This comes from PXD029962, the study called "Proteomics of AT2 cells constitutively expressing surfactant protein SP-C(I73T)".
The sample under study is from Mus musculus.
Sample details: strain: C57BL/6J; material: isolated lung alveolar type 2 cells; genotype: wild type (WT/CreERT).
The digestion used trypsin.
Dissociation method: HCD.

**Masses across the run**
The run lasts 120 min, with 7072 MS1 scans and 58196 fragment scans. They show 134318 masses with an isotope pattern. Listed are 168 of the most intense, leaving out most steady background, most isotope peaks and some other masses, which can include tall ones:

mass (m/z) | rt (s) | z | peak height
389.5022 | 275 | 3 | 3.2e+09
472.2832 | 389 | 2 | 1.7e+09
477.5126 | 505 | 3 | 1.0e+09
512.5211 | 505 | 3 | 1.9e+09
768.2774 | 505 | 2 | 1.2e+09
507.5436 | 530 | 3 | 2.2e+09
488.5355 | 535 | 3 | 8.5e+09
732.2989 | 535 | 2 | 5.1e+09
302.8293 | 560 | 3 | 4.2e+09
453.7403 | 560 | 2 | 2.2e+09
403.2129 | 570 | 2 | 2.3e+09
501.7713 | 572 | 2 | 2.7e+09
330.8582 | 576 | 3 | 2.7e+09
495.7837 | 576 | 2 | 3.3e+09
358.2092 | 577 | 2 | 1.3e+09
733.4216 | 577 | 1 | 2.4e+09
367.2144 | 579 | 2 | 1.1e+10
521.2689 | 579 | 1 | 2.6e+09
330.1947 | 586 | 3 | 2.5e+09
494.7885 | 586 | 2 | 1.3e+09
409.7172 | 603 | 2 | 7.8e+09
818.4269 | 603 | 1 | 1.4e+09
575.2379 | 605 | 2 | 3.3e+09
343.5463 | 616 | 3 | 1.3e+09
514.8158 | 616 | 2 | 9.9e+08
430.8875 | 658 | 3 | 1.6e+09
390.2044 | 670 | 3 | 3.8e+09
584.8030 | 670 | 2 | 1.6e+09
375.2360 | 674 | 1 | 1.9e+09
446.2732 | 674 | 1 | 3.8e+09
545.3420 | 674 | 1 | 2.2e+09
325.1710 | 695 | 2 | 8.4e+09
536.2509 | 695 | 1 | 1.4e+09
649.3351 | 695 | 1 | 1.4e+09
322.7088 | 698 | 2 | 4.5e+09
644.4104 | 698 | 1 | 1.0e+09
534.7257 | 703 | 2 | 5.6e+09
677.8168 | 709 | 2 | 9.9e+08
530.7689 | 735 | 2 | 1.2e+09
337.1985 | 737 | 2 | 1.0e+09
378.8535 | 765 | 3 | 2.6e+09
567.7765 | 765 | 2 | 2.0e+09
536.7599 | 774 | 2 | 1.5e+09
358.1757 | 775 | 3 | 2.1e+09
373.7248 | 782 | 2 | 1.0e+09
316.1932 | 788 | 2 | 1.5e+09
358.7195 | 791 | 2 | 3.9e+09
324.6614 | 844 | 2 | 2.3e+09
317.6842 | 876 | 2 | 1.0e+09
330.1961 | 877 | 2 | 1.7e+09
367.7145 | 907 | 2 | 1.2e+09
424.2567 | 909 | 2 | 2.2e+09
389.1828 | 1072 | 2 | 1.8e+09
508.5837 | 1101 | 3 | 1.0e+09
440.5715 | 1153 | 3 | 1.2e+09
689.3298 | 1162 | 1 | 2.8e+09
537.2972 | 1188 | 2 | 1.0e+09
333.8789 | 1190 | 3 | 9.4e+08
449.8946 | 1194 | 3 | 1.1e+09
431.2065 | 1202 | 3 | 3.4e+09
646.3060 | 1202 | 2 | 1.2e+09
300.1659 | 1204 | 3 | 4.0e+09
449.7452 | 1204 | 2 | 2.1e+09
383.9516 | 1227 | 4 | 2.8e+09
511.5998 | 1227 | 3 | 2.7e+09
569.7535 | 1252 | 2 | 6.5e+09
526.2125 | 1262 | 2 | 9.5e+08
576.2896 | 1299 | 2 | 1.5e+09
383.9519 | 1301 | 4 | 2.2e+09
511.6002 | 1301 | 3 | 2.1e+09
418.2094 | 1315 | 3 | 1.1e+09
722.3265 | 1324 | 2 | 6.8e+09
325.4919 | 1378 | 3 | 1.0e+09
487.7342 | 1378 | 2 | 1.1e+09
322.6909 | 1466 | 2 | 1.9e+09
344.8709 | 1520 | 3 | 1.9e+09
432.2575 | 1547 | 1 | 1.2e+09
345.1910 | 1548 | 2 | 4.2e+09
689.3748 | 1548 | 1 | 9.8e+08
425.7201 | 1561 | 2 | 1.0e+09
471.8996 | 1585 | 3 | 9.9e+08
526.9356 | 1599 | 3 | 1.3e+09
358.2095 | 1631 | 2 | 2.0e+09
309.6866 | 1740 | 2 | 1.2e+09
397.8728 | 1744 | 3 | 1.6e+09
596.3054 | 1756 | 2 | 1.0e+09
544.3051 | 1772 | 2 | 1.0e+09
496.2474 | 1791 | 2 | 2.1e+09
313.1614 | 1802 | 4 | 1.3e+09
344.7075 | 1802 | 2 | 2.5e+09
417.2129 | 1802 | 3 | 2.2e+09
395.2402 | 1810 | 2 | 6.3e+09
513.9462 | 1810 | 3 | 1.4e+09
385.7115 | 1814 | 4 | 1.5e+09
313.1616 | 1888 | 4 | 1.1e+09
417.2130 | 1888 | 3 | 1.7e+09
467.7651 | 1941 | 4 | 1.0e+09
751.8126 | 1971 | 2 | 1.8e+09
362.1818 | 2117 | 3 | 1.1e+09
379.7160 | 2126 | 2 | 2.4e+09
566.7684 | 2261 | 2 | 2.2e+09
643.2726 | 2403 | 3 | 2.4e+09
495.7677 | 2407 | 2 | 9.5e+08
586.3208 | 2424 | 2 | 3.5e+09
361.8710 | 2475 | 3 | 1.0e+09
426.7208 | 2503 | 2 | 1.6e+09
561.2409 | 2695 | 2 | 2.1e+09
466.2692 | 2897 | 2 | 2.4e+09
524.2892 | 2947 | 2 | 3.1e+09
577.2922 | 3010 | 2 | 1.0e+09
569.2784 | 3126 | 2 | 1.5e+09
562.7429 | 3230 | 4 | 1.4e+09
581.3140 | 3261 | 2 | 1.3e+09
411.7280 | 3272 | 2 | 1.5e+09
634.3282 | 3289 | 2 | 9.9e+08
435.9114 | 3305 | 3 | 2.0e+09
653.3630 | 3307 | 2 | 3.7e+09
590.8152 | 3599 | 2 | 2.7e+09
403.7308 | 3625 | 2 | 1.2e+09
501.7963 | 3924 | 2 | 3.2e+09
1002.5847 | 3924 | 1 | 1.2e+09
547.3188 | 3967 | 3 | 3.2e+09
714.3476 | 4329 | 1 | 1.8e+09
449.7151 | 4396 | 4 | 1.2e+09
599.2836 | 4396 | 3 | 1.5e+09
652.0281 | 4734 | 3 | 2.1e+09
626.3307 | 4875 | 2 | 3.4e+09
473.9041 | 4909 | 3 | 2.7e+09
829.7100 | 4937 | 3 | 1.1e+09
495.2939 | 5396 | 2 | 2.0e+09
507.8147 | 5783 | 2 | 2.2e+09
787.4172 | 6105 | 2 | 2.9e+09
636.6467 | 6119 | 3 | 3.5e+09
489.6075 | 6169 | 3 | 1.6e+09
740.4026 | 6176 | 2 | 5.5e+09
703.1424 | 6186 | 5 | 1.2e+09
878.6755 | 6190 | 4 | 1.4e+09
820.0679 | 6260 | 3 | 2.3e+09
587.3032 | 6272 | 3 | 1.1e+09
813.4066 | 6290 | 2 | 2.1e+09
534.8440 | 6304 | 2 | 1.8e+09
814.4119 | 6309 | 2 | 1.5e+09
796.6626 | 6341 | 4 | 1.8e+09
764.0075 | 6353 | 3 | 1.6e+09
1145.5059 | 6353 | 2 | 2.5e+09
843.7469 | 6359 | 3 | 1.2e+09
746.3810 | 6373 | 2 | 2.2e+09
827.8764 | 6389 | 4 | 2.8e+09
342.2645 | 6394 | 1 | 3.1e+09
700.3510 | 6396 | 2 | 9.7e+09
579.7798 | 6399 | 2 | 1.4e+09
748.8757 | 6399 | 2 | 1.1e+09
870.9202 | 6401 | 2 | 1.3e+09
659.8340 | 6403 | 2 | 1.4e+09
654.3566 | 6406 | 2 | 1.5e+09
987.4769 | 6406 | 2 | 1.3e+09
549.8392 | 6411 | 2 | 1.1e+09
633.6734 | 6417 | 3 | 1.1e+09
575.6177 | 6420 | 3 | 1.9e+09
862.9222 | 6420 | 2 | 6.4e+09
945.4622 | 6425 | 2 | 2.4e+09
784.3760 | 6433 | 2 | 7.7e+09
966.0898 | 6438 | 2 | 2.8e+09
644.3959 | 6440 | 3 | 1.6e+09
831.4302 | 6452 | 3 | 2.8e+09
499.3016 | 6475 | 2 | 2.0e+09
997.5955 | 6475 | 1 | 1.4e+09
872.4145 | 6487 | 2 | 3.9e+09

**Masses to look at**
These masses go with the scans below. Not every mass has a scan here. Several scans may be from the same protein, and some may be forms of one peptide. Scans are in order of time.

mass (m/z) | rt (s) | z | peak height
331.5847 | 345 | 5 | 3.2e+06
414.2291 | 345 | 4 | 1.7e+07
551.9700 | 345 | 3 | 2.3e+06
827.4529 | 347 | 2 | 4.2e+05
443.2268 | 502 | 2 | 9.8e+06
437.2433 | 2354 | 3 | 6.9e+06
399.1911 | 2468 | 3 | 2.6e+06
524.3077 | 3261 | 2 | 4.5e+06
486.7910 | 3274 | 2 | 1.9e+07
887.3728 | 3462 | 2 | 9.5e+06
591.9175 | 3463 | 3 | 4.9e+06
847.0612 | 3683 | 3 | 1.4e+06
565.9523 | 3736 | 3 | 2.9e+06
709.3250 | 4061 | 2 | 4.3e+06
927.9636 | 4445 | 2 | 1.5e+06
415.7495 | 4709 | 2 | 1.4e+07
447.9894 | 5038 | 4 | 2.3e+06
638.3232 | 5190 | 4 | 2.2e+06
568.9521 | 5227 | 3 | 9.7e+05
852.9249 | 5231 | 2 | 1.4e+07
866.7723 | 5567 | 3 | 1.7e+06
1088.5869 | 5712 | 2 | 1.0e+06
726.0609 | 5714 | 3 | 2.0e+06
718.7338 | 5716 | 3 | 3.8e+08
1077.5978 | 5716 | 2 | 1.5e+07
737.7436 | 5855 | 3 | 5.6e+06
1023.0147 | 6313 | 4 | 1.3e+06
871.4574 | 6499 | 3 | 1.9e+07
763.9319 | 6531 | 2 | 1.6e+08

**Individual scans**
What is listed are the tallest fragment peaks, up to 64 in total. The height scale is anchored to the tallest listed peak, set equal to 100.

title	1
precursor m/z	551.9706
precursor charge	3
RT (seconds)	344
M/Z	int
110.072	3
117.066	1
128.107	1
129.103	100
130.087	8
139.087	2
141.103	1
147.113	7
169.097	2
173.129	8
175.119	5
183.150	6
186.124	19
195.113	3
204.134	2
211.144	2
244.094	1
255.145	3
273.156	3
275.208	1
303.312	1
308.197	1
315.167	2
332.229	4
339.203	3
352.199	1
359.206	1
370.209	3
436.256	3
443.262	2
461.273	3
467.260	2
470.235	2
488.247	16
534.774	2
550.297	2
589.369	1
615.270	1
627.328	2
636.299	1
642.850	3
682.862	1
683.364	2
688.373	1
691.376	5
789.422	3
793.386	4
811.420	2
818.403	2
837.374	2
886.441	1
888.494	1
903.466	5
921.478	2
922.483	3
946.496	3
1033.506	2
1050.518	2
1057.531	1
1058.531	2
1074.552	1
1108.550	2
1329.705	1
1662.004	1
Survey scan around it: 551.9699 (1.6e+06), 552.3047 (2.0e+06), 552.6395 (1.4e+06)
Peak labels: [(147.113, "y1"), (275.208, "y2"), (332.229, "y3"), (461.273, "y4"), (589.369, "y5"), (946.496, "y8"), (1074.552, "y9"), (642.850, "y11^2"), (691.376, "y12^2"), (273.156, "b3"), (370.209, "b4"), (467.260, "b5"), (129.103, "y1-18"), (130.087, "y1-17"), (443.262, "y4-18"), (1057.531, "y9-17"), (682.862, "y12-17^2"), (255.145, "b3-18"), (352.199, "b4-18"), (117.066, "a2"), (683.364, "y12-17^2 isotope"), (1058.531, "y9-17 isotope")]
Rank 1: SGKPPLQNNEKEGKK [0.99]
Source protein: ATP-binding cassette sub-family D member 3 (Abcd3, P55096)

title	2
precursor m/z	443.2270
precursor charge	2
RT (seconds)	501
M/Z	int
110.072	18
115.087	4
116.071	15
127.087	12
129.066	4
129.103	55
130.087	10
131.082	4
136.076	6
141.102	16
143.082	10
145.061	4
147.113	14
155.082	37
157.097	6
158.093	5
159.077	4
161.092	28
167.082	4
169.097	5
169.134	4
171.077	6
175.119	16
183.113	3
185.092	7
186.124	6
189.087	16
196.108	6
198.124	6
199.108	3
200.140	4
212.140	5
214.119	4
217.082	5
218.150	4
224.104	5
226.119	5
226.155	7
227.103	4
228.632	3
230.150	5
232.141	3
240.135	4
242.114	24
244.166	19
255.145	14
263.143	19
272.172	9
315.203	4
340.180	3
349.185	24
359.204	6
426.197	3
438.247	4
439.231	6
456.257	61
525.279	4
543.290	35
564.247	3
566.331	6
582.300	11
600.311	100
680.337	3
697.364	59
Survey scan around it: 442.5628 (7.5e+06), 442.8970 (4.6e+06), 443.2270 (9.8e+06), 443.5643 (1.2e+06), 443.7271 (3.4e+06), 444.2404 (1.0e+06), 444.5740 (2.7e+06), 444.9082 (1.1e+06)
Peak labels: [(175.119, "y1"), (272.172, "y2"), (359.204, "y3"), (456.257, "y4"), (228.632, "y4^2"), (543.290, "y5"), (600.311, "y6"), (697.364, "y7"), (349.185, "y7^2"), (189.087, "b2"), (158.093, "y1-17"), (255.145, "y2-17"), (438.247, "y4-18"), (439.231, "y4-17"), (525.279, "y5-18"), (263.143, "y5-18^2"), (582.300, "y6-18"), (680.337, "y7-17"), (340.180, "y7-18^2"), (171.077, "b2-18"), (161.092, "a2"), (127.087, "int(PG-28)"), (145.061, "int(GS)"), (155.082, "int(PG)"), (157.097, "int(SP-28)"), (167.082, "int(SP-18)"), (185.092, "int(SP)"), (224.104, "int(SPG-18)"), (242.114, "int(SPG)"), (426.197, "int(PGSPS)")]
Rank 1: TSPGSPSPR [0.99]
Source protein: LIM domain only 7 (Lmo7, F6VG99)

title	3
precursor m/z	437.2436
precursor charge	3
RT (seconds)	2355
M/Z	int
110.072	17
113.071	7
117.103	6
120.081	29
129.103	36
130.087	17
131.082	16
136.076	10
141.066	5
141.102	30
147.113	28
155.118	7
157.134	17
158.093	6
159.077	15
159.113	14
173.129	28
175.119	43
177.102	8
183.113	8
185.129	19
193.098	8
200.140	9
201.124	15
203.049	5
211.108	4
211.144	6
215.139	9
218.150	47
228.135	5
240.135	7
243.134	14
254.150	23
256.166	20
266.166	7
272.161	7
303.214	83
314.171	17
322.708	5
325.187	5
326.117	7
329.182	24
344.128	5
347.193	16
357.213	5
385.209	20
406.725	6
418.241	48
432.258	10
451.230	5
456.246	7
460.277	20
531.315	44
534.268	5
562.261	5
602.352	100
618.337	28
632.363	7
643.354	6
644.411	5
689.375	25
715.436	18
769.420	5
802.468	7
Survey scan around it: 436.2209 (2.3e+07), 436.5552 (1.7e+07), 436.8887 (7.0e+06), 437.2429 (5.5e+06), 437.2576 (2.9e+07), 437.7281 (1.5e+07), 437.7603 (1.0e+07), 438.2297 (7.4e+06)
Peak labels: [(147.113, "y1"), (218.150, "y2"), (632.363, "y6"), (769.420, "y7"), (228.135, "b2"), (129.103, "y1-18"), (130.087, "y1-17"), (201.124, "y2-17"), (211.108, "b2-17"), (200.140, "a2"), (329.182, "a3"), (110.072, "Imm-H")]
Rank 1: VQELAHELATAK [0.90]
Source protein: Peroxisomal membrane protein PEX14 (Pex14, Q9R0A0)
Likely co-fragmented peptide: ASIAALEAK [z=2] - b2 159.077, b3 272.161, y3 347.193, y4 460.277, y5 531.315, y6 602.352, y7 715.436, y8 802.468

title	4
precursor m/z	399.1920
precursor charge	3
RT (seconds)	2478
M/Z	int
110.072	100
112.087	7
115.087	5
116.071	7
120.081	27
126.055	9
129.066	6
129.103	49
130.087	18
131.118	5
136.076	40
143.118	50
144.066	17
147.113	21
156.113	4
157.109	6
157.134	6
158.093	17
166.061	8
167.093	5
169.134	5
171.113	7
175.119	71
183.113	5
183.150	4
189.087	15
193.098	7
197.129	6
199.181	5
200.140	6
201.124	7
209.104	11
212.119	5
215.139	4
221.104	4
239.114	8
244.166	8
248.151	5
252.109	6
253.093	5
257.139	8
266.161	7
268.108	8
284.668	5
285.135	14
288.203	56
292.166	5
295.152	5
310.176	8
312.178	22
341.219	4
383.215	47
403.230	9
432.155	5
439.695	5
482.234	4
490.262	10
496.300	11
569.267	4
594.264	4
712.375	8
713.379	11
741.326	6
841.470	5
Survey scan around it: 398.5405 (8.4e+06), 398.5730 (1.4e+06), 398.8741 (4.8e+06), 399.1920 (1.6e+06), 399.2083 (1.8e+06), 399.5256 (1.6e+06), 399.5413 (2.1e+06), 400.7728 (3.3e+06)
Peak labels: [(147.113, "y1"), (310.176, "y2"), (741.326, "y6"), (439.695, "y7^2"), (171.113, "b2"), (129.103, "y1-18"), (130.087, "y1-17"), (292.166, "y2-18"), (143.118, "a2"), (432.155, "int(MDNA)"), (110.072, "Imm-H"), (120.081, "Imm-F"), (136.076, "Imm-Y")]
Rank 1: AVFHMDNAYK [0.98]
Source protein: Xanthine dehydrogenase/oxidase (Xdh, Q00519)
Likely co-fragmented peptide: DTHKSEIAHR [z=3] - y1 175.119, y2 312.178, y3 383.215, b4 482.234, y4 496.300, b5 569.267, y6 712.375

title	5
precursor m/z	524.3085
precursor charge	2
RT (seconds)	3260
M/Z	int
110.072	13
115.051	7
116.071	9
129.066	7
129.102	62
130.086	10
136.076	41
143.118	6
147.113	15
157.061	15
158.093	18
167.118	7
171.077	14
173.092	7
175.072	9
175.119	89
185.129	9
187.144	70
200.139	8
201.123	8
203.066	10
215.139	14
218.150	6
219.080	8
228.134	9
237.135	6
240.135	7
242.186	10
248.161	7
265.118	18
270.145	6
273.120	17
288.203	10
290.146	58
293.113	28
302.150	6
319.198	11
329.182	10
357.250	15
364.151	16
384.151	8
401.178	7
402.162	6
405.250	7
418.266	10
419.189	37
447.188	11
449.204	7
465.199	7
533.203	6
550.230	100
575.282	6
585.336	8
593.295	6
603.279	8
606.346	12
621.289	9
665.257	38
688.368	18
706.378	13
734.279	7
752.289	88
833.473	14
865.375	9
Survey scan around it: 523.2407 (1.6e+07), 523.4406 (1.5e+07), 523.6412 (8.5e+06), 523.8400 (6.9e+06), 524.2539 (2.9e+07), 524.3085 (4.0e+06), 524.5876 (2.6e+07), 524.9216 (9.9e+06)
Peak labels: [(147.113, "y1"), (248.161, "y2"), (319.198, "y3"), (418.266, "y4"), (606.346, "y6"), (833.473, "y8"), (215.139, "b2"), (329.182, "b3"), (129.102, "y1-18"), (130.086, "y1-17"), (187.144, "a2")]
Rank 1: TLNLTSVATK [0.99]
Source protein: LIM domain only 7 (Lmo7, F6VG99)
Likely co-fragmented peptide: LKYEATISDMEDR [z=3] - y1 175.119, b2 242.186, y2 290.146, b3 405.250, y3 419.189, y4 550.230, y5 665.257, b6 706.378, y6 752.289, y7 865.375

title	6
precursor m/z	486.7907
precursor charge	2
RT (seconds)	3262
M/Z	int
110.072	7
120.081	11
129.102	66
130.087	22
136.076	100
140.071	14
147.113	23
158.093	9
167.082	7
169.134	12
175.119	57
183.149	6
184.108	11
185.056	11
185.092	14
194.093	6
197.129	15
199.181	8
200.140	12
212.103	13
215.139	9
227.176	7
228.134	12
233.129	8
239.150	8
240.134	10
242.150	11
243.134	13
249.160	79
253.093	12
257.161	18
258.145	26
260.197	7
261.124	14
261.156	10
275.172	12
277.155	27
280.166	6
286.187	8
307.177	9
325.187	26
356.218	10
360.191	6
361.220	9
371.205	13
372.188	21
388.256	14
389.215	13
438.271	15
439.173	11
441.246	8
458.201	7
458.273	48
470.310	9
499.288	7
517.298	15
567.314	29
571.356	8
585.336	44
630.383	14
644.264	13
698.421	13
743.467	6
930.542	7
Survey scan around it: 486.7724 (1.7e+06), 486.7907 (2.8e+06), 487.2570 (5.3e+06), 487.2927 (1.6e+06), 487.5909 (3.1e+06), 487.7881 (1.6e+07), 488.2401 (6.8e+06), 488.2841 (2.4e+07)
Peak labels: [(147.113, "y1"), (275.172, "y2"), (388.256, "y3"), (517.298, "y4"), (630.383, "y5"), (743.467, "y6"), (129.102, "y1-18"), (130.087, "y1-17"), (257.161, "y2-18"), (258.145, "y2-17"), (499.288, "y4-18"), (212.103, "b2-18"), (325.187, "b3-18"), (438.271, "b4-18"), (567.314, "b5-18"), (356.218, "int(LLE)")]
Rank 1: QTLLEIQK [0.99]
Source protein: Chloride channel CLIC-like protein 1 (Clcc1, Q99LI2)

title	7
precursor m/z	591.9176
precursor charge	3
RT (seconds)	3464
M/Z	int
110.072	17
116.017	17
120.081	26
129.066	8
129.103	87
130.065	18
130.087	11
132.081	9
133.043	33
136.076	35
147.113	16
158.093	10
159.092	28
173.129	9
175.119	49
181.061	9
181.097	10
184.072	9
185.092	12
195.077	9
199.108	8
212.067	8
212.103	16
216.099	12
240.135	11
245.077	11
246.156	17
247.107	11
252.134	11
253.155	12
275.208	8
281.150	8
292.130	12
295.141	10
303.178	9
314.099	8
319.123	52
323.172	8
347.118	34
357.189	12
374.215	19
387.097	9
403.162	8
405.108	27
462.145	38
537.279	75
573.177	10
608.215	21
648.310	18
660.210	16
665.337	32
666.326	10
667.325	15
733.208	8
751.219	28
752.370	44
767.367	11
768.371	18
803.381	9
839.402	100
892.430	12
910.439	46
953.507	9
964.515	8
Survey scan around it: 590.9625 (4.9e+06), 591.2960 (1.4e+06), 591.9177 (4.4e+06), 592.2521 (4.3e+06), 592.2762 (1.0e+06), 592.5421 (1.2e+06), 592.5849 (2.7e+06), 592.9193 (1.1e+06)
Peak labels: [(175.119, "y1"), (246.156, "y2"), (374.215, "y3"), (537.279, "y4"), (665.337, "y5"), (752.370, "y6"), (839.402, "y7"), (910.439, "y8"), (347.118, "b2"), (462.145, "b3"), (751.219, "b5"), (158.093, "y1-17"), (357.189, "y3-17"), (648.310, "y5-17"), (892.430, "y8-18"), (573.177, "b4-18"), (733.208, "b5-18"), (133.043, "a1"), (319.123, "a2"), (216.099, "int(SQ)"), (245.077, "int(DE)"), (292.130, "int(QY)"), (387.097, "int(DEC[Carbamidomethyl]-18)"), (403.162, "int(EC[Carbamidomethyl]I)"), (405.108, "int(DEC[Carbamidomethyl])"), (136.076, "Imm-Y"), (159.092, "Imm-W")]
Rank 1: C[Carbamidomethyl]WDEC[Carbamidomethyl]IASSQYQAR [0.99]
Source protein: Xanthine dehydrogenase/oxidase (Xdh, Q00519)

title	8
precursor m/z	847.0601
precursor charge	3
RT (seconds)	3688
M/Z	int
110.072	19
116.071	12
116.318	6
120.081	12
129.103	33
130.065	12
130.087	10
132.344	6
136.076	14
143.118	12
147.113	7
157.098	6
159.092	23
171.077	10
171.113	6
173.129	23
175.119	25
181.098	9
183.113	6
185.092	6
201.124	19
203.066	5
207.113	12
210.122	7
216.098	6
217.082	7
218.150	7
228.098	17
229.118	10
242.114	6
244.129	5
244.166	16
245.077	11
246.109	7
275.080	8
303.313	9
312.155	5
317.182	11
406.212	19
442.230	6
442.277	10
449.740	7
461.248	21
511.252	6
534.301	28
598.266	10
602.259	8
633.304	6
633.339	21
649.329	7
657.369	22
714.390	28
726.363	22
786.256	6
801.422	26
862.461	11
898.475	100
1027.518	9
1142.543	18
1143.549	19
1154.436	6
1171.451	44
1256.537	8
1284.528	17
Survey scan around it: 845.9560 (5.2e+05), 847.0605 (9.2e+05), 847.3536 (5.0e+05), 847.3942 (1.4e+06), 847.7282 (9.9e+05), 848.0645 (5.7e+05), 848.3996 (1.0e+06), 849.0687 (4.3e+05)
Peak labels: [(175.119, "y1"), (461.248, "y4"), (657.369, "y6"), (714.390, "y7"), (801.422, "y8"), (898.475, "y9"), (449.740, "y9^2"), (1027.518, "y10"), (1142.543, "y11"), (171.113, "b2"), (1171.451, "b11"), (1284.528, "b12"), (143.118, "a2"), (1256.537, "a12"), (242.114, "int(PSG)"), (110.072, "Imm-H"), (1143.549, "y11 isotope")]
Rank 1: GLNTSHESDDDILDEPSGPVGTQR [0.90]
Source protein: Rho guanine nucleotide exchange factor 16 (Arhgef16, Q3U5C8)

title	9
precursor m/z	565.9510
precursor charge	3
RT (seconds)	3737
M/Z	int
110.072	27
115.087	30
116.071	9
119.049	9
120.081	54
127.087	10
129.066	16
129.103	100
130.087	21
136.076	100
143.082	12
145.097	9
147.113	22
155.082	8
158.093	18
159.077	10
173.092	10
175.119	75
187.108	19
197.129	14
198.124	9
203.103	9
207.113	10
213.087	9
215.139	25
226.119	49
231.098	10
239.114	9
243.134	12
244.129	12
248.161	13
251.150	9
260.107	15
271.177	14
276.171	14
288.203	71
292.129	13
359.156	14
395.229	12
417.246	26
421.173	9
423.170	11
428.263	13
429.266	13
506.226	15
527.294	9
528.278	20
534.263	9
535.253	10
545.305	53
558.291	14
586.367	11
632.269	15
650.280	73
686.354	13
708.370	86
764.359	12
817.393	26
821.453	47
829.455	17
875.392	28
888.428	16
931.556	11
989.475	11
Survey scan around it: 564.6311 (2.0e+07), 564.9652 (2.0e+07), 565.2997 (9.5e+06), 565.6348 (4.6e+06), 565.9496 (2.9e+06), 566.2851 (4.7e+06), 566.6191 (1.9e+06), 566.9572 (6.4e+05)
Peak labels: [(175.119, "y1"), (288.203, "y2"), (417.246, "y3"), (545.305, "y4"), (708.370, "y5"), (821.453, "y6"), (292.129, "b3"), (535.253, "b5"), (650.280, "b6"), (875.392, "b8"), (158.093, "y1-17"), (271.177, "y2-17"), (527.294, "y4-18"), (528.278, "y4-17"), (632.269, "b6-18"), (198.124, "int(PQ-28)"), (213.087, "int(DP)"), (215.139, "int(EI-28)"), (226.119, "int(PQ)"), (243.134, "int(EI)"), (244.129, "int(KD)"), (276.171, "int(FK)"), (359.156, "int(KDD)"), (421.173, "int(YQE)"), (506.226, "int(FKDD)"), (120.081, "Imm-F"), (136.076, "Imm-Y")]
Rank 1: GSFKDDPQLYQEIR [0.99]
Source protein: Rho guanine nucleotide exchange factor 16 (Arhgef16, Q3U5C8)

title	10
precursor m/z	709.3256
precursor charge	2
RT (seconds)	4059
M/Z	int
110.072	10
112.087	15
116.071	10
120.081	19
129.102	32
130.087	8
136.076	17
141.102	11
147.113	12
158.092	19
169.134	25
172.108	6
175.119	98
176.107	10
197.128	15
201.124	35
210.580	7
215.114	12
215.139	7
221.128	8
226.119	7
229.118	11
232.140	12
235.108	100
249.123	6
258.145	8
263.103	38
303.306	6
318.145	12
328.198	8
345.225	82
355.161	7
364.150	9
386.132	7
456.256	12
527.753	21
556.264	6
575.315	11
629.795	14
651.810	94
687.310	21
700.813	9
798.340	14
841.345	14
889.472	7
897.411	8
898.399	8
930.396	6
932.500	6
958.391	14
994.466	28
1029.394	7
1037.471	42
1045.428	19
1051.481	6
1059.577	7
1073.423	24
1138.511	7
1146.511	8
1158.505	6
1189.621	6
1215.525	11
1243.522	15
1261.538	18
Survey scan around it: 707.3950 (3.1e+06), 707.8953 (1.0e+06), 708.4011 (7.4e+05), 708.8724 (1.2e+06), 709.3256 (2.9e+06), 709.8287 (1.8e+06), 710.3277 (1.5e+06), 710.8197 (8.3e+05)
Peak labels: no ion series assigned
Rank 1: none found

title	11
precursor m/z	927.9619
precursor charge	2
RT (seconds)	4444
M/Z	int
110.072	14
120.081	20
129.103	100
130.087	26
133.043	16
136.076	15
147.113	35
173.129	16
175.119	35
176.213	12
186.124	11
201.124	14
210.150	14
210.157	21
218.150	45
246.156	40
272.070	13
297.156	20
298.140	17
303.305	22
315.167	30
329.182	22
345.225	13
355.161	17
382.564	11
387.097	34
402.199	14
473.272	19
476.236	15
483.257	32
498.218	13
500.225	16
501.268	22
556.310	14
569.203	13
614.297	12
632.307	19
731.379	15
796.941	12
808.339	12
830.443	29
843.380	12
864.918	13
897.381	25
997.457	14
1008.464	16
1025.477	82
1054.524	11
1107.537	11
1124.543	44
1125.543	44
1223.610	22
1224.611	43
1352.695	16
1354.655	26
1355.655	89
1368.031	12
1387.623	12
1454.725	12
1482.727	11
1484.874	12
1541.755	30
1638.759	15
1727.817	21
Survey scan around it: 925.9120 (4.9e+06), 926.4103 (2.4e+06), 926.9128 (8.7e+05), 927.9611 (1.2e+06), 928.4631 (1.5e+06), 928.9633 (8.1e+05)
Peak labels: [(147.113, "y1"), (218.150, "y2"), (476.236, "y4"), (1025.477, "y9"), (1124.543, "y10"), (1223.610, "y11"), (1354.655, "y12"), (186.124, "b2"), (315.167, "b3"), (402.199, "b4"), (501.268, "b5"), (632.307, "b6"), (731.379, "b7"), (830.443, "b8"), (129.103, "y1-18"), (130.087, "y1-17"), (201.124, "y2-17"), (329.182, "y3-18"), (297.156, "b3-18"), (298.140, "b3-17"), (483.257, "b5-18"), (614.297, "b6-18"), (473.272, "a5"), (1125.543, "y10 isotope")]
Rank 1: KGESVMVVPTLSEEEAK, carrying a sodium ion in place of a proton (+21.982 Da) at an undetermined site [0.90]
Source protein: Peroxiredoxin-6 (Prdx6, O08709)

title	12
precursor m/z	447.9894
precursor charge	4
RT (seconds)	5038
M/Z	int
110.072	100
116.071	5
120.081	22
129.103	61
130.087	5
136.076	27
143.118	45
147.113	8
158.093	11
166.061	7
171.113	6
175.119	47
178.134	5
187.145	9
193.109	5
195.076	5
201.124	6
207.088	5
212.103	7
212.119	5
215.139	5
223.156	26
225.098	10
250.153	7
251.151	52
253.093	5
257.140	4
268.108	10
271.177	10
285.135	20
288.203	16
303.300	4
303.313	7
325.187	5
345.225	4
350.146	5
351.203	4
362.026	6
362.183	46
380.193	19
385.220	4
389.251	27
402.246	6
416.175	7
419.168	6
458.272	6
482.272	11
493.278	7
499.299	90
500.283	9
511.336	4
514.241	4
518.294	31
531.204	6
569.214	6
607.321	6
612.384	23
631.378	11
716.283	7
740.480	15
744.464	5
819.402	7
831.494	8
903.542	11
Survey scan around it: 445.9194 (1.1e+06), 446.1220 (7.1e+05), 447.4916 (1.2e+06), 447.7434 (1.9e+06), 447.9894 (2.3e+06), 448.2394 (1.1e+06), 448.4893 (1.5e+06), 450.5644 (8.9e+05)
Against scan 4, this peptide measures about 593.37 Da heavier. Shared peaks include scan 4's b2. Moved by the same mass: that scan's y1 to 740.480 (y6 here), y2 to 903.542 (y7 here).
Peak labels: [(175.119, "y1"), (288.203, "y2"), (402.246, "y3"), (499.299, "y4"), (250.153, "y4^2"), (612.384, "y5"), (740.480, "y6"), (903.542, "y7"), (171.113, "b2"), (158.093, "y1-17"), (271.177, "y2-17"), (385.220, "y3-17"), (482.272, "y4-17"), (143.118, "a2"), (212.103, "int(PN)"), (257.140, "int(FH-28)"), (285.135, "int(FH)"), (325.187, "int(IPN)"), (416.175, "int(FHM)"), (531.204, "int(FHMD)"), (110.072, "Imm-H"), (120.081, "Imm-F"), (136.076, "Imm-Y")]
Rank 1: AVFHMDNAYKIPNIR [0.99]
Source protein: Xanthine dehydrogenase/oxidase (Xdh, Q00519)

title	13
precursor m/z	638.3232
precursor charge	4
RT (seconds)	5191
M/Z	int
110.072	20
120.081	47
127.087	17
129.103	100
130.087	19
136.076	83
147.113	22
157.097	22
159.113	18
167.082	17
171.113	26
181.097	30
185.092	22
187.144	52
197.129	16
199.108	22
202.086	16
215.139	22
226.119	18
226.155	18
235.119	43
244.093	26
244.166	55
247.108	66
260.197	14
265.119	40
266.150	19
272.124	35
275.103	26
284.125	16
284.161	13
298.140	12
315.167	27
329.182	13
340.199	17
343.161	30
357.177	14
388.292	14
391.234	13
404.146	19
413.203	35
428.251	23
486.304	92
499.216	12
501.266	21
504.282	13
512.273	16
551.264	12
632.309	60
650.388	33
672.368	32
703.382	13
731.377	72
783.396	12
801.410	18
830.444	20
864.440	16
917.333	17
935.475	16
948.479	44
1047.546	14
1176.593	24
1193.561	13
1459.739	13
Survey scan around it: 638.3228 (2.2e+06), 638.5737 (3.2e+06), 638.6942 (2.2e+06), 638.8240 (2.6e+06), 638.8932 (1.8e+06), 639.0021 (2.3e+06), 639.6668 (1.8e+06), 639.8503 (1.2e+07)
Compared with scan 11, the neutral mass is about 695.35 Da heavier. Recurring here: that scan's b3, b5, b6, b7, b8 and y1.
Peak labels: [(147.113, "y1"), (244.166, "y2"), (391.234, "y3"), (551.264, "y4"), (864.440, "y6"), (935.475, "y7"), (1193.561, "y9"), (315.167, "b3"), (501.266, "b5"), (632.309, "b6"), (731.377, "b7"), (830.444, "b8"), (129.103, "y1-18"), (130.087, "y1-17"), (226.155, "y2-18"), (298.140, "b3-17"), (703.382, "a7"), (120.081, "Imm-F")]
Rank 1: KGESVMVVPTLSEEEAK[Carbamidomethyl]QC[Carbamidomethyl]FPK [0.75]
Source protein: Peroxiredoxin-6 (Prdx6, O08709), if the peptide is right

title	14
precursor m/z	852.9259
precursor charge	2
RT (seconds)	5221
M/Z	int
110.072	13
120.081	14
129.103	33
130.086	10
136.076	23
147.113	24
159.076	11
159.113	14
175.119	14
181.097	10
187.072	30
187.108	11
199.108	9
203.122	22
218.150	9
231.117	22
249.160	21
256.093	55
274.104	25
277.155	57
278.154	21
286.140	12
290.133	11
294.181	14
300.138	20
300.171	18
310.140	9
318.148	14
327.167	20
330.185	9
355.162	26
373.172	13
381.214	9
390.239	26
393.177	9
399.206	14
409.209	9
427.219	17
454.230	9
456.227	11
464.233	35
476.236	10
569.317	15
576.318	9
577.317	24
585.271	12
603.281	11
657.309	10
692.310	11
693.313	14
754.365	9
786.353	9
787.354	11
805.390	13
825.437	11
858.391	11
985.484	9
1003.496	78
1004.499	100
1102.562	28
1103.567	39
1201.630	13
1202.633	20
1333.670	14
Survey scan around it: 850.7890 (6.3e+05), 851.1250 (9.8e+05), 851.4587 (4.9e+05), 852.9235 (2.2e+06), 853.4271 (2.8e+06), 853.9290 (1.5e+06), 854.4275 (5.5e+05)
Relative to scan 11, this peptide measures about 150.07 Da lighter. Recurring here: scan 11's y1, y2 and y4.
Peak labels: [(147.113, "y1"), (218.150, "y2"), (476.236, "y4"), (692.310, "y6"), (805.390, "y7"), (1003.496, "y9"), (1102.562, "y10"), (1201.630, "y11"), (187.072, "b2"), (274.104, "b3"), (373.172, "b4"), (603.281, "b6"), (129.103, "y1-18"), (130.086, "y1-17"), (985.484, "y9-18"), (256.093, "b3-18"), (355.162, "b4-18"), (585.271, "b6-18"), (159.076, "a2"), (300.138, "int(SVM-18)"), (318.148, "int(SVM)"), (330.185, "int(VMV)"), (657.309, "int(PTLSEE)")]
Rank 1: GESVMVVPTLSEEEAK [0.99]
Source protein: Peroxiredoxin-6 (Prdx6, O08709)

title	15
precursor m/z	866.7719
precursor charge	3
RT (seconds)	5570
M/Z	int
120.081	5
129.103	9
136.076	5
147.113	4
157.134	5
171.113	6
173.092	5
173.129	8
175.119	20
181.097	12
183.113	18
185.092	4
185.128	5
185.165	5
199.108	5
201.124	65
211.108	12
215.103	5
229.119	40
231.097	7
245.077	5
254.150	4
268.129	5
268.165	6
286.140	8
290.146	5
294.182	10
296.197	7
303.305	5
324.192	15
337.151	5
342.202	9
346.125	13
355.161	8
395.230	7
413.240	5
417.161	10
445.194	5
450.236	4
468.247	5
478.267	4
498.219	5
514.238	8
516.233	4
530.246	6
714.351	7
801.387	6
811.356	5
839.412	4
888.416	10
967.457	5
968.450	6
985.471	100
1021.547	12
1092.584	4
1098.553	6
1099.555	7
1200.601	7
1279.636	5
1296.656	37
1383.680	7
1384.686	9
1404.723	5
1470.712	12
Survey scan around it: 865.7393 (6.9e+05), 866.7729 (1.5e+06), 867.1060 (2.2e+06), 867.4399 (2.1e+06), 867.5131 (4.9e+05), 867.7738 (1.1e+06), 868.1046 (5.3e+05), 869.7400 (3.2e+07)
Peak labels: [(175.119, "y1"), (290.146, "y2"), (514.238, "y4"), (714.351, "y6"), (801.387, "y7"), (888.416, "y8"), (985.471, "y9"), (1098.553, "y10"), (1296.656, "y12"), (1383.680, "y13"), (1470.712, "y14"), (229.119, "b2"), (342.202, "b3"), (413.240, "b4"), (967.457, "y9-18"), (968.450, "y9-17"), (1279.636, "y12-17"), (211.108, "b2-18"), (324.192, "b3-18"), (395.230, "b4-18"), (839.412, "b8-18"), (201.124, "a2"), (157.134, "int(IA-28)"), (171.113, "int(VA)"), (173.092, "int(AT)"), (181.097, "int(PT-18)"), (185.092, "int(SP)"), (185.128, "int(IA)"), (199.108, "int(PT)"), (215.103, "int(DV)"), (231.097, "int(TE)"), (245.077, "int(ED)"), (286.140, "int(DVA)"), (346.125, "int(TED)"), (417.161, "int(ATED)"), (445.194, "int(TEDV)"), (1099.555, "y10 isotope"), (1384.686, "y13 isotope")]
Rank 1: EVIATEDVASLSSPTLPSSSLSHDR [0.99]
Source protein: LIM domain only 7 (Lmo7, F6VG99)

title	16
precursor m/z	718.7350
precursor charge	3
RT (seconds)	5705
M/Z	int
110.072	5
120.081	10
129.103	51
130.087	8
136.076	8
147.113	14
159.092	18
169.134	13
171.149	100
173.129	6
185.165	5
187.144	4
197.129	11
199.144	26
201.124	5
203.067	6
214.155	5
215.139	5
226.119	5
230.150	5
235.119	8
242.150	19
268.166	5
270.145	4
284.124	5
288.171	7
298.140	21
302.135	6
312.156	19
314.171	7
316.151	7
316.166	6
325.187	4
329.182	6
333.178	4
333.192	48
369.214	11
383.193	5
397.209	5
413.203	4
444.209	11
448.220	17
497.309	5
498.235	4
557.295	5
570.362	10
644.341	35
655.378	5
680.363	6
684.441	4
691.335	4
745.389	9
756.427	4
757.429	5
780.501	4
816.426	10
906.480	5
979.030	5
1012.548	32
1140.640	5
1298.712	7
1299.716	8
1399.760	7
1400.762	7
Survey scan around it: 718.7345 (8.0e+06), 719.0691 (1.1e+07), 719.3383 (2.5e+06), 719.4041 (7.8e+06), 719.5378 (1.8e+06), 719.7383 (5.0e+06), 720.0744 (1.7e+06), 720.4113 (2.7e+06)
Peak labels: [(147.113, "y1"), (333.192, "y2"), (448.220, "y3"), (644.341, "y5"), (745.389, "y6"), (816.426, "y7"), (1012.548, "y9"), (1140.640, "y10"), (1298.712, "y12"), (1399.760, "y13"), (199.144, "b2"), (314.171, "b3"), (129.103, "y1-18"), (130.087, "y1-17"), (316.166, "y2-17"), (383.193, "b4-18"), (171.149, "a2"), (169.134, "int(PV-28)"), (173.129, "int(SL-28)"), (187.144, "int(LT-28)"), (197.129, "int(PV)"), (201.124, "int(SL)"), (203.067, "int(DS)"), (214.155, "int(LQ-28)"), (215.139, "int(LT)"), (230.150, "int(TK)"), (242.150, "int(LQ)"), (268.166, "int(PVA)"), (270.145, "int(ATP)"), (284.124, "int(VDS-18)"), (298.140, "int(DSL-18)"), (302.135, "int(VDS)"), (312.156, "int(PVD)"), (316.151, "int(DSL)"), (329.182, "int(SLQ)"), (369.214, "int(PVAT)"), (413.203, "int(TPVD)"), (444.209, "int(DSLQ)"), (498.235, "int(PVDW)"), (159.092, "Imm-W"), (1299.716, "y12 isotope"), (1400.762, "y13 isotope")]
Rank 1: VVDSLQLTGTKPVATPVDWK [0.99]
Source protein: Peroxiredoxin-6 (Prdx6, O08709)

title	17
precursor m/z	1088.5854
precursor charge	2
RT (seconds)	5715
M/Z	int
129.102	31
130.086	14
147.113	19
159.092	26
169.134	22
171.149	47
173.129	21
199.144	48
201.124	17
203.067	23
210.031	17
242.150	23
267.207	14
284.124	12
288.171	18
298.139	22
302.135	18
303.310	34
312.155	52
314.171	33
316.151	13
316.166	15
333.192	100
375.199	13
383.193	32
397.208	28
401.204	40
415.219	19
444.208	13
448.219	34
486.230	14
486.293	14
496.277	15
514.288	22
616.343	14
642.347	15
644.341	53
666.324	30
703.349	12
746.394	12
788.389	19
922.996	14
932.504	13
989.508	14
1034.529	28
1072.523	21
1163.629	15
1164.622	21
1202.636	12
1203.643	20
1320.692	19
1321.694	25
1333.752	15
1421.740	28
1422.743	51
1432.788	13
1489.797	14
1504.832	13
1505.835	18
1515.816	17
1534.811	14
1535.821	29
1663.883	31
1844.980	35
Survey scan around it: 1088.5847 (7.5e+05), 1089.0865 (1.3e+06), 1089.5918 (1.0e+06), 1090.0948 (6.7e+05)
Against scan 16, this peptide measures about 21.97 Da heavier. The peaks in common include scan 16's b2, b3, y1 and y2. Moved by the same mass: scan 16's y5 to 666.324, y9 to 1034.529, y12 to 1320.692, y13 to 1421.740.
Peak labels: [(147.113, "y1"), (333.192, "y2"), (666.324, "y5"), (1034.529, "y9"), (1320.692, "y12"), (1421.740, "y13"), (989.508, "y18^2"), (199.144, "b2"), (314.171, "b3"), (401.204, "b4"), (514.288, "b5"), (642.347, "b6"), (129.102, "y1-18"), (130.086, "y1-17"), (316.166, "y2-17"), (1844.980, "y17-18"), (922.996, "y17-18^2"), (383.193, "b4-18"), (496.277, "b5-18"), (171.149, "a2"), (486.293, "a5"), (173.129, "int(SL-28)"), (201.124, "int(SL)"), (203.067, "int(DS)"), (242.150, "int(LQ)"), (284.124, "int(VDS-18)"), (298.139, "int(DSL-18)"), (302.135, "int(VDS)"), (316.151, "int(DSL)"), (415.219, "int(VDSL)"), (444.208, "int(DSLQ)"), (159.092, "Imm-W"), (1321.694, "y12 isotope")]
Rank 1: VVDSLQLTGTKPVATPVDWK with a sodium ion in place of a proton (+21.982 Da) (unlocalised) [0.90]
Source protein: Peroxiredoxin-6 (Prdx6, O08709)

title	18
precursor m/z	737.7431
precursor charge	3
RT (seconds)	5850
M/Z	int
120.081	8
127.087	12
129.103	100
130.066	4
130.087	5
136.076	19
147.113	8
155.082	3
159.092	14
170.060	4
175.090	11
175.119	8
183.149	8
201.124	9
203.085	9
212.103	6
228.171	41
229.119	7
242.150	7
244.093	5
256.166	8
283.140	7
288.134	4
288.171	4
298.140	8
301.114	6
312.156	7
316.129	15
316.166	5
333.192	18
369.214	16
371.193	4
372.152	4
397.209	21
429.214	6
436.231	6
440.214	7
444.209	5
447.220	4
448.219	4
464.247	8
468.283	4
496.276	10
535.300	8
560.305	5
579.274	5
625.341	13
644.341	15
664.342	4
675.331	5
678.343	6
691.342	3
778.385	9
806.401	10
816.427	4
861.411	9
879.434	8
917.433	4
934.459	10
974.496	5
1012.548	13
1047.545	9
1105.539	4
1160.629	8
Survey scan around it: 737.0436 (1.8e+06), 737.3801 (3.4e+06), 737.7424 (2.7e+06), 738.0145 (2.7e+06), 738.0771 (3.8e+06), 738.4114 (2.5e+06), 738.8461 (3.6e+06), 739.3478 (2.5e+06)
Peak labels: [(147.113, "y1"), (333.192, "y2"), (448.219, "y3"), (644.341, "y5"), (816.427, "y7"), (1012.548, "y9"), (256.166, "b2"), (371.193, "b3"), (130.087, "y1-17"), (316.166, "y2-17"), (440.214, "b4-18"), (129.103, "a1"), (228.171, "a2"), (312.156, "int(PVD)"), (369.214, "int(PVAT)"), (444.209, "int(DSLQ)"), (159.092, "Imm-W")]
Rank 1: [Carbamidomethyl]-VVDSLQLTGTKPVATPVDWK [0.40]
Source protein: Peroxiredoxin-6 (Prdx6, O08709), if the peptide is right

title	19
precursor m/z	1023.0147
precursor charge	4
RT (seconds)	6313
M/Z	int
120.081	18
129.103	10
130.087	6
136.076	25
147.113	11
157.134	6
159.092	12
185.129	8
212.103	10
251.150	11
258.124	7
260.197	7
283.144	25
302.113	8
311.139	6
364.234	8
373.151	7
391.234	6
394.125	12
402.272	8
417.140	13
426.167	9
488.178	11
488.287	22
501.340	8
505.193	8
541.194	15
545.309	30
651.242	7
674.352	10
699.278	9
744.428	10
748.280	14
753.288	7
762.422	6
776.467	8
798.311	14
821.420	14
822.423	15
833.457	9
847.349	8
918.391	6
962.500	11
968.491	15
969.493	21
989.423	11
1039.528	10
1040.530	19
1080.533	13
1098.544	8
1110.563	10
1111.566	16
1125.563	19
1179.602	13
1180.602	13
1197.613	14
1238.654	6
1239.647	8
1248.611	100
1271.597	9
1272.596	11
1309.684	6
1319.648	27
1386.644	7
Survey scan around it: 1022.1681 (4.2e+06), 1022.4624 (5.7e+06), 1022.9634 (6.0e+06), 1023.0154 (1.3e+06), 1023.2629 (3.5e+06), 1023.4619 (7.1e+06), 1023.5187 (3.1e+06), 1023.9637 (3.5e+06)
Peak labels: [(147.113, "y1"), (260.197, "y2"), (762.422, "y6"), (833.457, "y7"), (962.500, "y8"), (1125.563, "y9"), (1238.654, "y10"), (1309.684, "y11"), (251.150, "b2"), (364.234, "b3"), (1098.544, "b10"), (1197.613, "b11"), (129.103, "y1-18"), (130.087, "y1-17"), (1080.533, "b10-18"), (1179.602, "b11-18"), (136.076, "Imm-Y"), (1180.602, "b11-18 isotope"), (1239.647, "y10 isotope")]
Rank 1: IHITETSTNTVPNTSPTAASASADLNGQAIYEAC[Carbamidomethyl]QTILK [0.90]
Source protein: Xanthine dehydrogenase/oxidase (Xdh, Q00519)

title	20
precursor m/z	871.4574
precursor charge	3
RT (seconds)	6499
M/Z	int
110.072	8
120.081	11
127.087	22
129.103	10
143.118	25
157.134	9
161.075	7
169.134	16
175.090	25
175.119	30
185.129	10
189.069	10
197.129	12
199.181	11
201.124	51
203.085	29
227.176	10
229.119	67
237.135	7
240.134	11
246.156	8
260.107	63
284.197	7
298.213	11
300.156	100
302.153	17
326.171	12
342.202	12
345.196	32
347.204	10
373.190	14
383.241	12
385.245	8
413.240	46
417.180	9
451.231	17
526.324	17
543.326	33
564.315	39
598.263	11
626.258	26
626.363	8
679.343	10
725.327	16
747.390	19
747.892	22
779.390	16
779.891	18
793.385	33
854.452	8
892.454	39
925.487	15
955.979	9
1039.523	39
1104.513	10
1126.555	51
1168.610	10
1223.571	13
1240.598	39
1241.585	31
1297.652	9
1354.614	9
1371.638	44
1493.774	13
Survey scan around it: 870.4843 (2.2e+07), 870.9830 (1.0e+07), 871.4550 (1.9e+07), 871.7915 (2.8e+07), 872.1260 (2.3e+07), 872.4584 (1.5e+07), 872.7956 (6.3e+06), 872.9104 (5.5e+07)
Peak labels: [(175.119, "y1"), (246.156, "y2"), (347.204, "y3"), (543.326, "y5"), (1104.513, "y10"), (779.390, "y14^2"), (229.119, "b2"), (300.156, "b3"), (413.240, "b4"), (526.324, "b5"), (626.363, "y6-64"), (854.452, "y8-64"), (925.487, "y9-64"), (1168.610, "y11-64"), (1297.652, "y12-64"), (1493.774, "y14-64"), (747.390, "y14-64^2"), (201.124, "a2"), (385.245, "a4"), (284.197, "int(LLG)"), (298.213, "int(LAI)"), (302.153, "int(LGM)"), (326.171, "int(LDP)"), (417.180, "int(GMLD)"), (747.892, "y14-64^2 isotope"), (779.891, "y14^2 isotope")]
Rank 1: DLAILLGMLDPVEKDANNM[Oxidation]PVTAR [0.90]
Source protein: a variant or close relative of Peroxiredoxin-6 (Prdx6, O08709)

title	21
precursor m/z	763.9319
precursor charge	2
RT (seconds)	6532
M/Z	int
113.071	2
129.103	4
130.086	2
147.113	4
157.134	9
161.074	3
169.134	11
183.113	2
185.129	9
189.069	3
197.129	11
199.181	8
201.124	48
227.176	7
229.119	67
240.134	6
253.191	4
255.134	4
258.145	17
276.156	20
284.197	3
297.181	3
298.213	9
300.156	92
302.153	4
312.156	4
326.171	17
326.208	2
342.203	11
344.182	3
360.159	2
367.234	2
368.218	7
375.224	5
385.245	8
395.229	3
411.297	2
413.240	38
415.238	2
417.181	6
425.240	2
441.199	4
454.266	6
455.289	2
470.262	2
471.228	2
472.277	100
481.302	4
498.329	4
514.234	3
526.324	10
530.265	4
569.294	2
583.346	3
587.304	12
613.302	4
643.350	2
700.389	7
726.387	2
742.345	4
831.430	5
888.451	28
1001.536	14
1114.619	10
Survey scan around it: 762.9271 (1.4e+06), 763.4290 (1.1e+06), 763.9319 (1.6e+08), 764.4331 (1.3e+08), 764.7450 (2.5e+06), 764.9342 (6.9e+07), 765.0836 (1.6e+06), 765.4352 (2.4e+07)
Against scan 20, this peptide measures about 1085.50 Da lighter. Shared peaks include scan 20's b2, b3, b4 and b5.
Peak labels: [(147.113, "y1"), (276.156, "y2"), (375.224, "y3"), (472.277, "y4"), (587.304, "y5"), (700.389, "y6"), (831.430, "y7"), (888.451, "y8"), (1001.536, "y9"), (1114.619, "y10"), (229.119, "b2"), (300.156, "b3"), (413.240, "b4"), (526.324, "b5"), (129.103, "y1-18"), (130.086, "y1-17"), (258.145, "y2-18"), (454.266, "y4-18"), (569.294, "y5-18"), (395.229, "b4-18"), (201.124, "a2"), (385.245, "a4"), (498.329, "a5"), (157.134, "int(LA-28)"), (161.074, "int(GM-28)"), (169.134, "int(PV-28)"), (185.129, "int(LA)"), (189.069, "int(GM)"), (197.129, "int(PV)"), (199.181, "int(IL-28)"), (227.176, "int(IL)"), (284.197, "int(LLG)"), (298.213, "int(LAI)"), (302.153, "int(LGM)"), (312.156, "int(DPV)"), (326.171, "int(LDP)"), (360.159, "int(MLD)"), (411.297, "int(LAIL)"), (415.238, "int(LLGM)"), (417.181, "int(GMLD)"), (425.240, "int(LDPV)"), (441.199, "int(DPVE)")]
Rank 1: DLAILLGMLDPVEK [0.99]
Source protein: Peroxiredoxin-6 (Prdx6, O08709)

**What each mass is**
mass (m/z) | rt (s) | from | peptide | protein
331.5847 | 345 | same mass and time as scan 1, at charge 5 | SGKPPLQNNEKEGKK | Abcd3
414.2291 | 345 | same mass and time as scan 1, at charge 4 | SGKPPLQNNEKEGKK | Abcd3
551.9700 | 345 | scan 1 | SGKPPLQNNEKEGKK | Abcd3
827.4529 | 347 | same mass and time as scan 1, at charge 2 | SGKPPLQNNEKEGKK | Abcd3
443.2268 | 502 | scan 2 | TSPGSPSPR | Lmo7
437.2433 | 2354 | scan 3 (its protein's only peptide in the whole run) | VQELAHELATAK | Pex14 (rests on one peptide)
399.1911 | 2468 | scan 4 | AVFHMDNAYK | Xdh
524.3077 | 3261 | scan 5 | TLNLTSVATK | Lmo7
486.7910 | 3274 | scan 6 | QTLLEIQK | Clcc1
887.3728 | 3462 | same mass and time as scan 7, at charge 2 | C[Carbamidomethyl]WDEC[Carbamidomethyl]IASSQYQAR | Xdh
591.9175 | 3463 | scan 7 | C[Carbamidomethyl]WDEC[Carbamidomethyl]IASSQYQAR | Xdh
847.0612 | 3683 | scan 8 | GLNTSHESDDDILDEPSGPVGTQR | Arhgef16
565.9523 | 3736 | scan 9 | GSFKDDPQLYQEIR | Arhgef16
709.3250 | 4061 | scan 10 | no label | -
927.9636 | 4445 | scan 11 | KGESVMVVPTLSEEEAK + a sodium ion in place of a proton (+21.982 Da) (site open) | Prdx6
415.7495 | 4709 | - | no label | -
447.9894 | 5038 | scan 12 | AVFHMDNAYKIPNIR | Xdh
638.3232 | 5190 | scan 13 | KGESVMVVPTLSEEEAK[Carbamidomethyl]QC[Carbamidomethyl]FPK (uncertain) | Prdx6, if the peptide is right
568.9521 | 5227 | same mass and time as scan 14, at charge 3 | GESVMVVPTLSEEEAK | Prdx6
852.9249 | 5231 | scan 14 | GESVMVVPTLSEEEAK | Prdx6
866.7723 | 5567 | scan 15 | EVIATEDVASLSSPTLPSSSLSHDR | Lmo7
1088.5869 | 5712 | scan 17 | VVDSLQLTGTKPVATPVDWK + a sodium ion in place of a proton (+21.982 Da) (site open) | Prdx6
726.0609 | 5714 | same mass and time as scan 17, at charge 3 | VVDSLQLTGTKPVATPVDWK, carrying a sodium ion in place of a proton (+21.982 Da) at an undetermined site | Prdx6
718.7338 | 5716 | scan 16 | VVDSLQLTGTKPVATPVDWK | Prdx6
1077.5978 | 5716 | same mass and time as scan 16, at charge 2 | VVDSLQLTGTKPVATPVDWK | Prdx6
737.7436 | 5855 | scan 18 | [Carbamidomethyl]-VVDSLQLTGTKPVATPVDWK (only a guess) | Prdx6, if the peptide is right
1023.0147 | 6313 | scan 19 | IHITETSTNTVPNTSPTAASASADLNGQAIYEAC[Carbamidomethyl]QTILK | Xdh
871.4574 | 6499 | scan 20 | DLAILLGMLDPVEKDANNM[Oxidation]PVTAR | a variant or close relative of Prdx6
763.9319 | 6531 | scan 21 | DLAILLGMLDPVEK | Prdx6

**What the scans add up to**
- Scans 2, 5 and 15: 3 peptides of LIM domain only 7 (Lmo7, F6VG99). These scans cover residues 848-872, 1015-1024 and 1503-1511 of its 1604 residues.
- Scans 4, 7, 12 and 19: 4 peptides of Xanthine dehydrogenase/oxidase (Xdh, Q00519). These scans cover residues 884-898, 970-983 and 1064-1102 of its 1335 residues.
- Scans 8 and 9: 2 peptides of Rho guanine nucleotide exchange factor 16 (Arhgef16, Q3U5C8). These scans cover residues 211-224 and 227-250 of its 713 residues.
- Scans 11, 14, 16, 17, 20 and 21: 5 peptides of Peroxiredoxin-6 (Prdx6, O08709) or of its close relatives. Scans 13 and 18 may belong here too.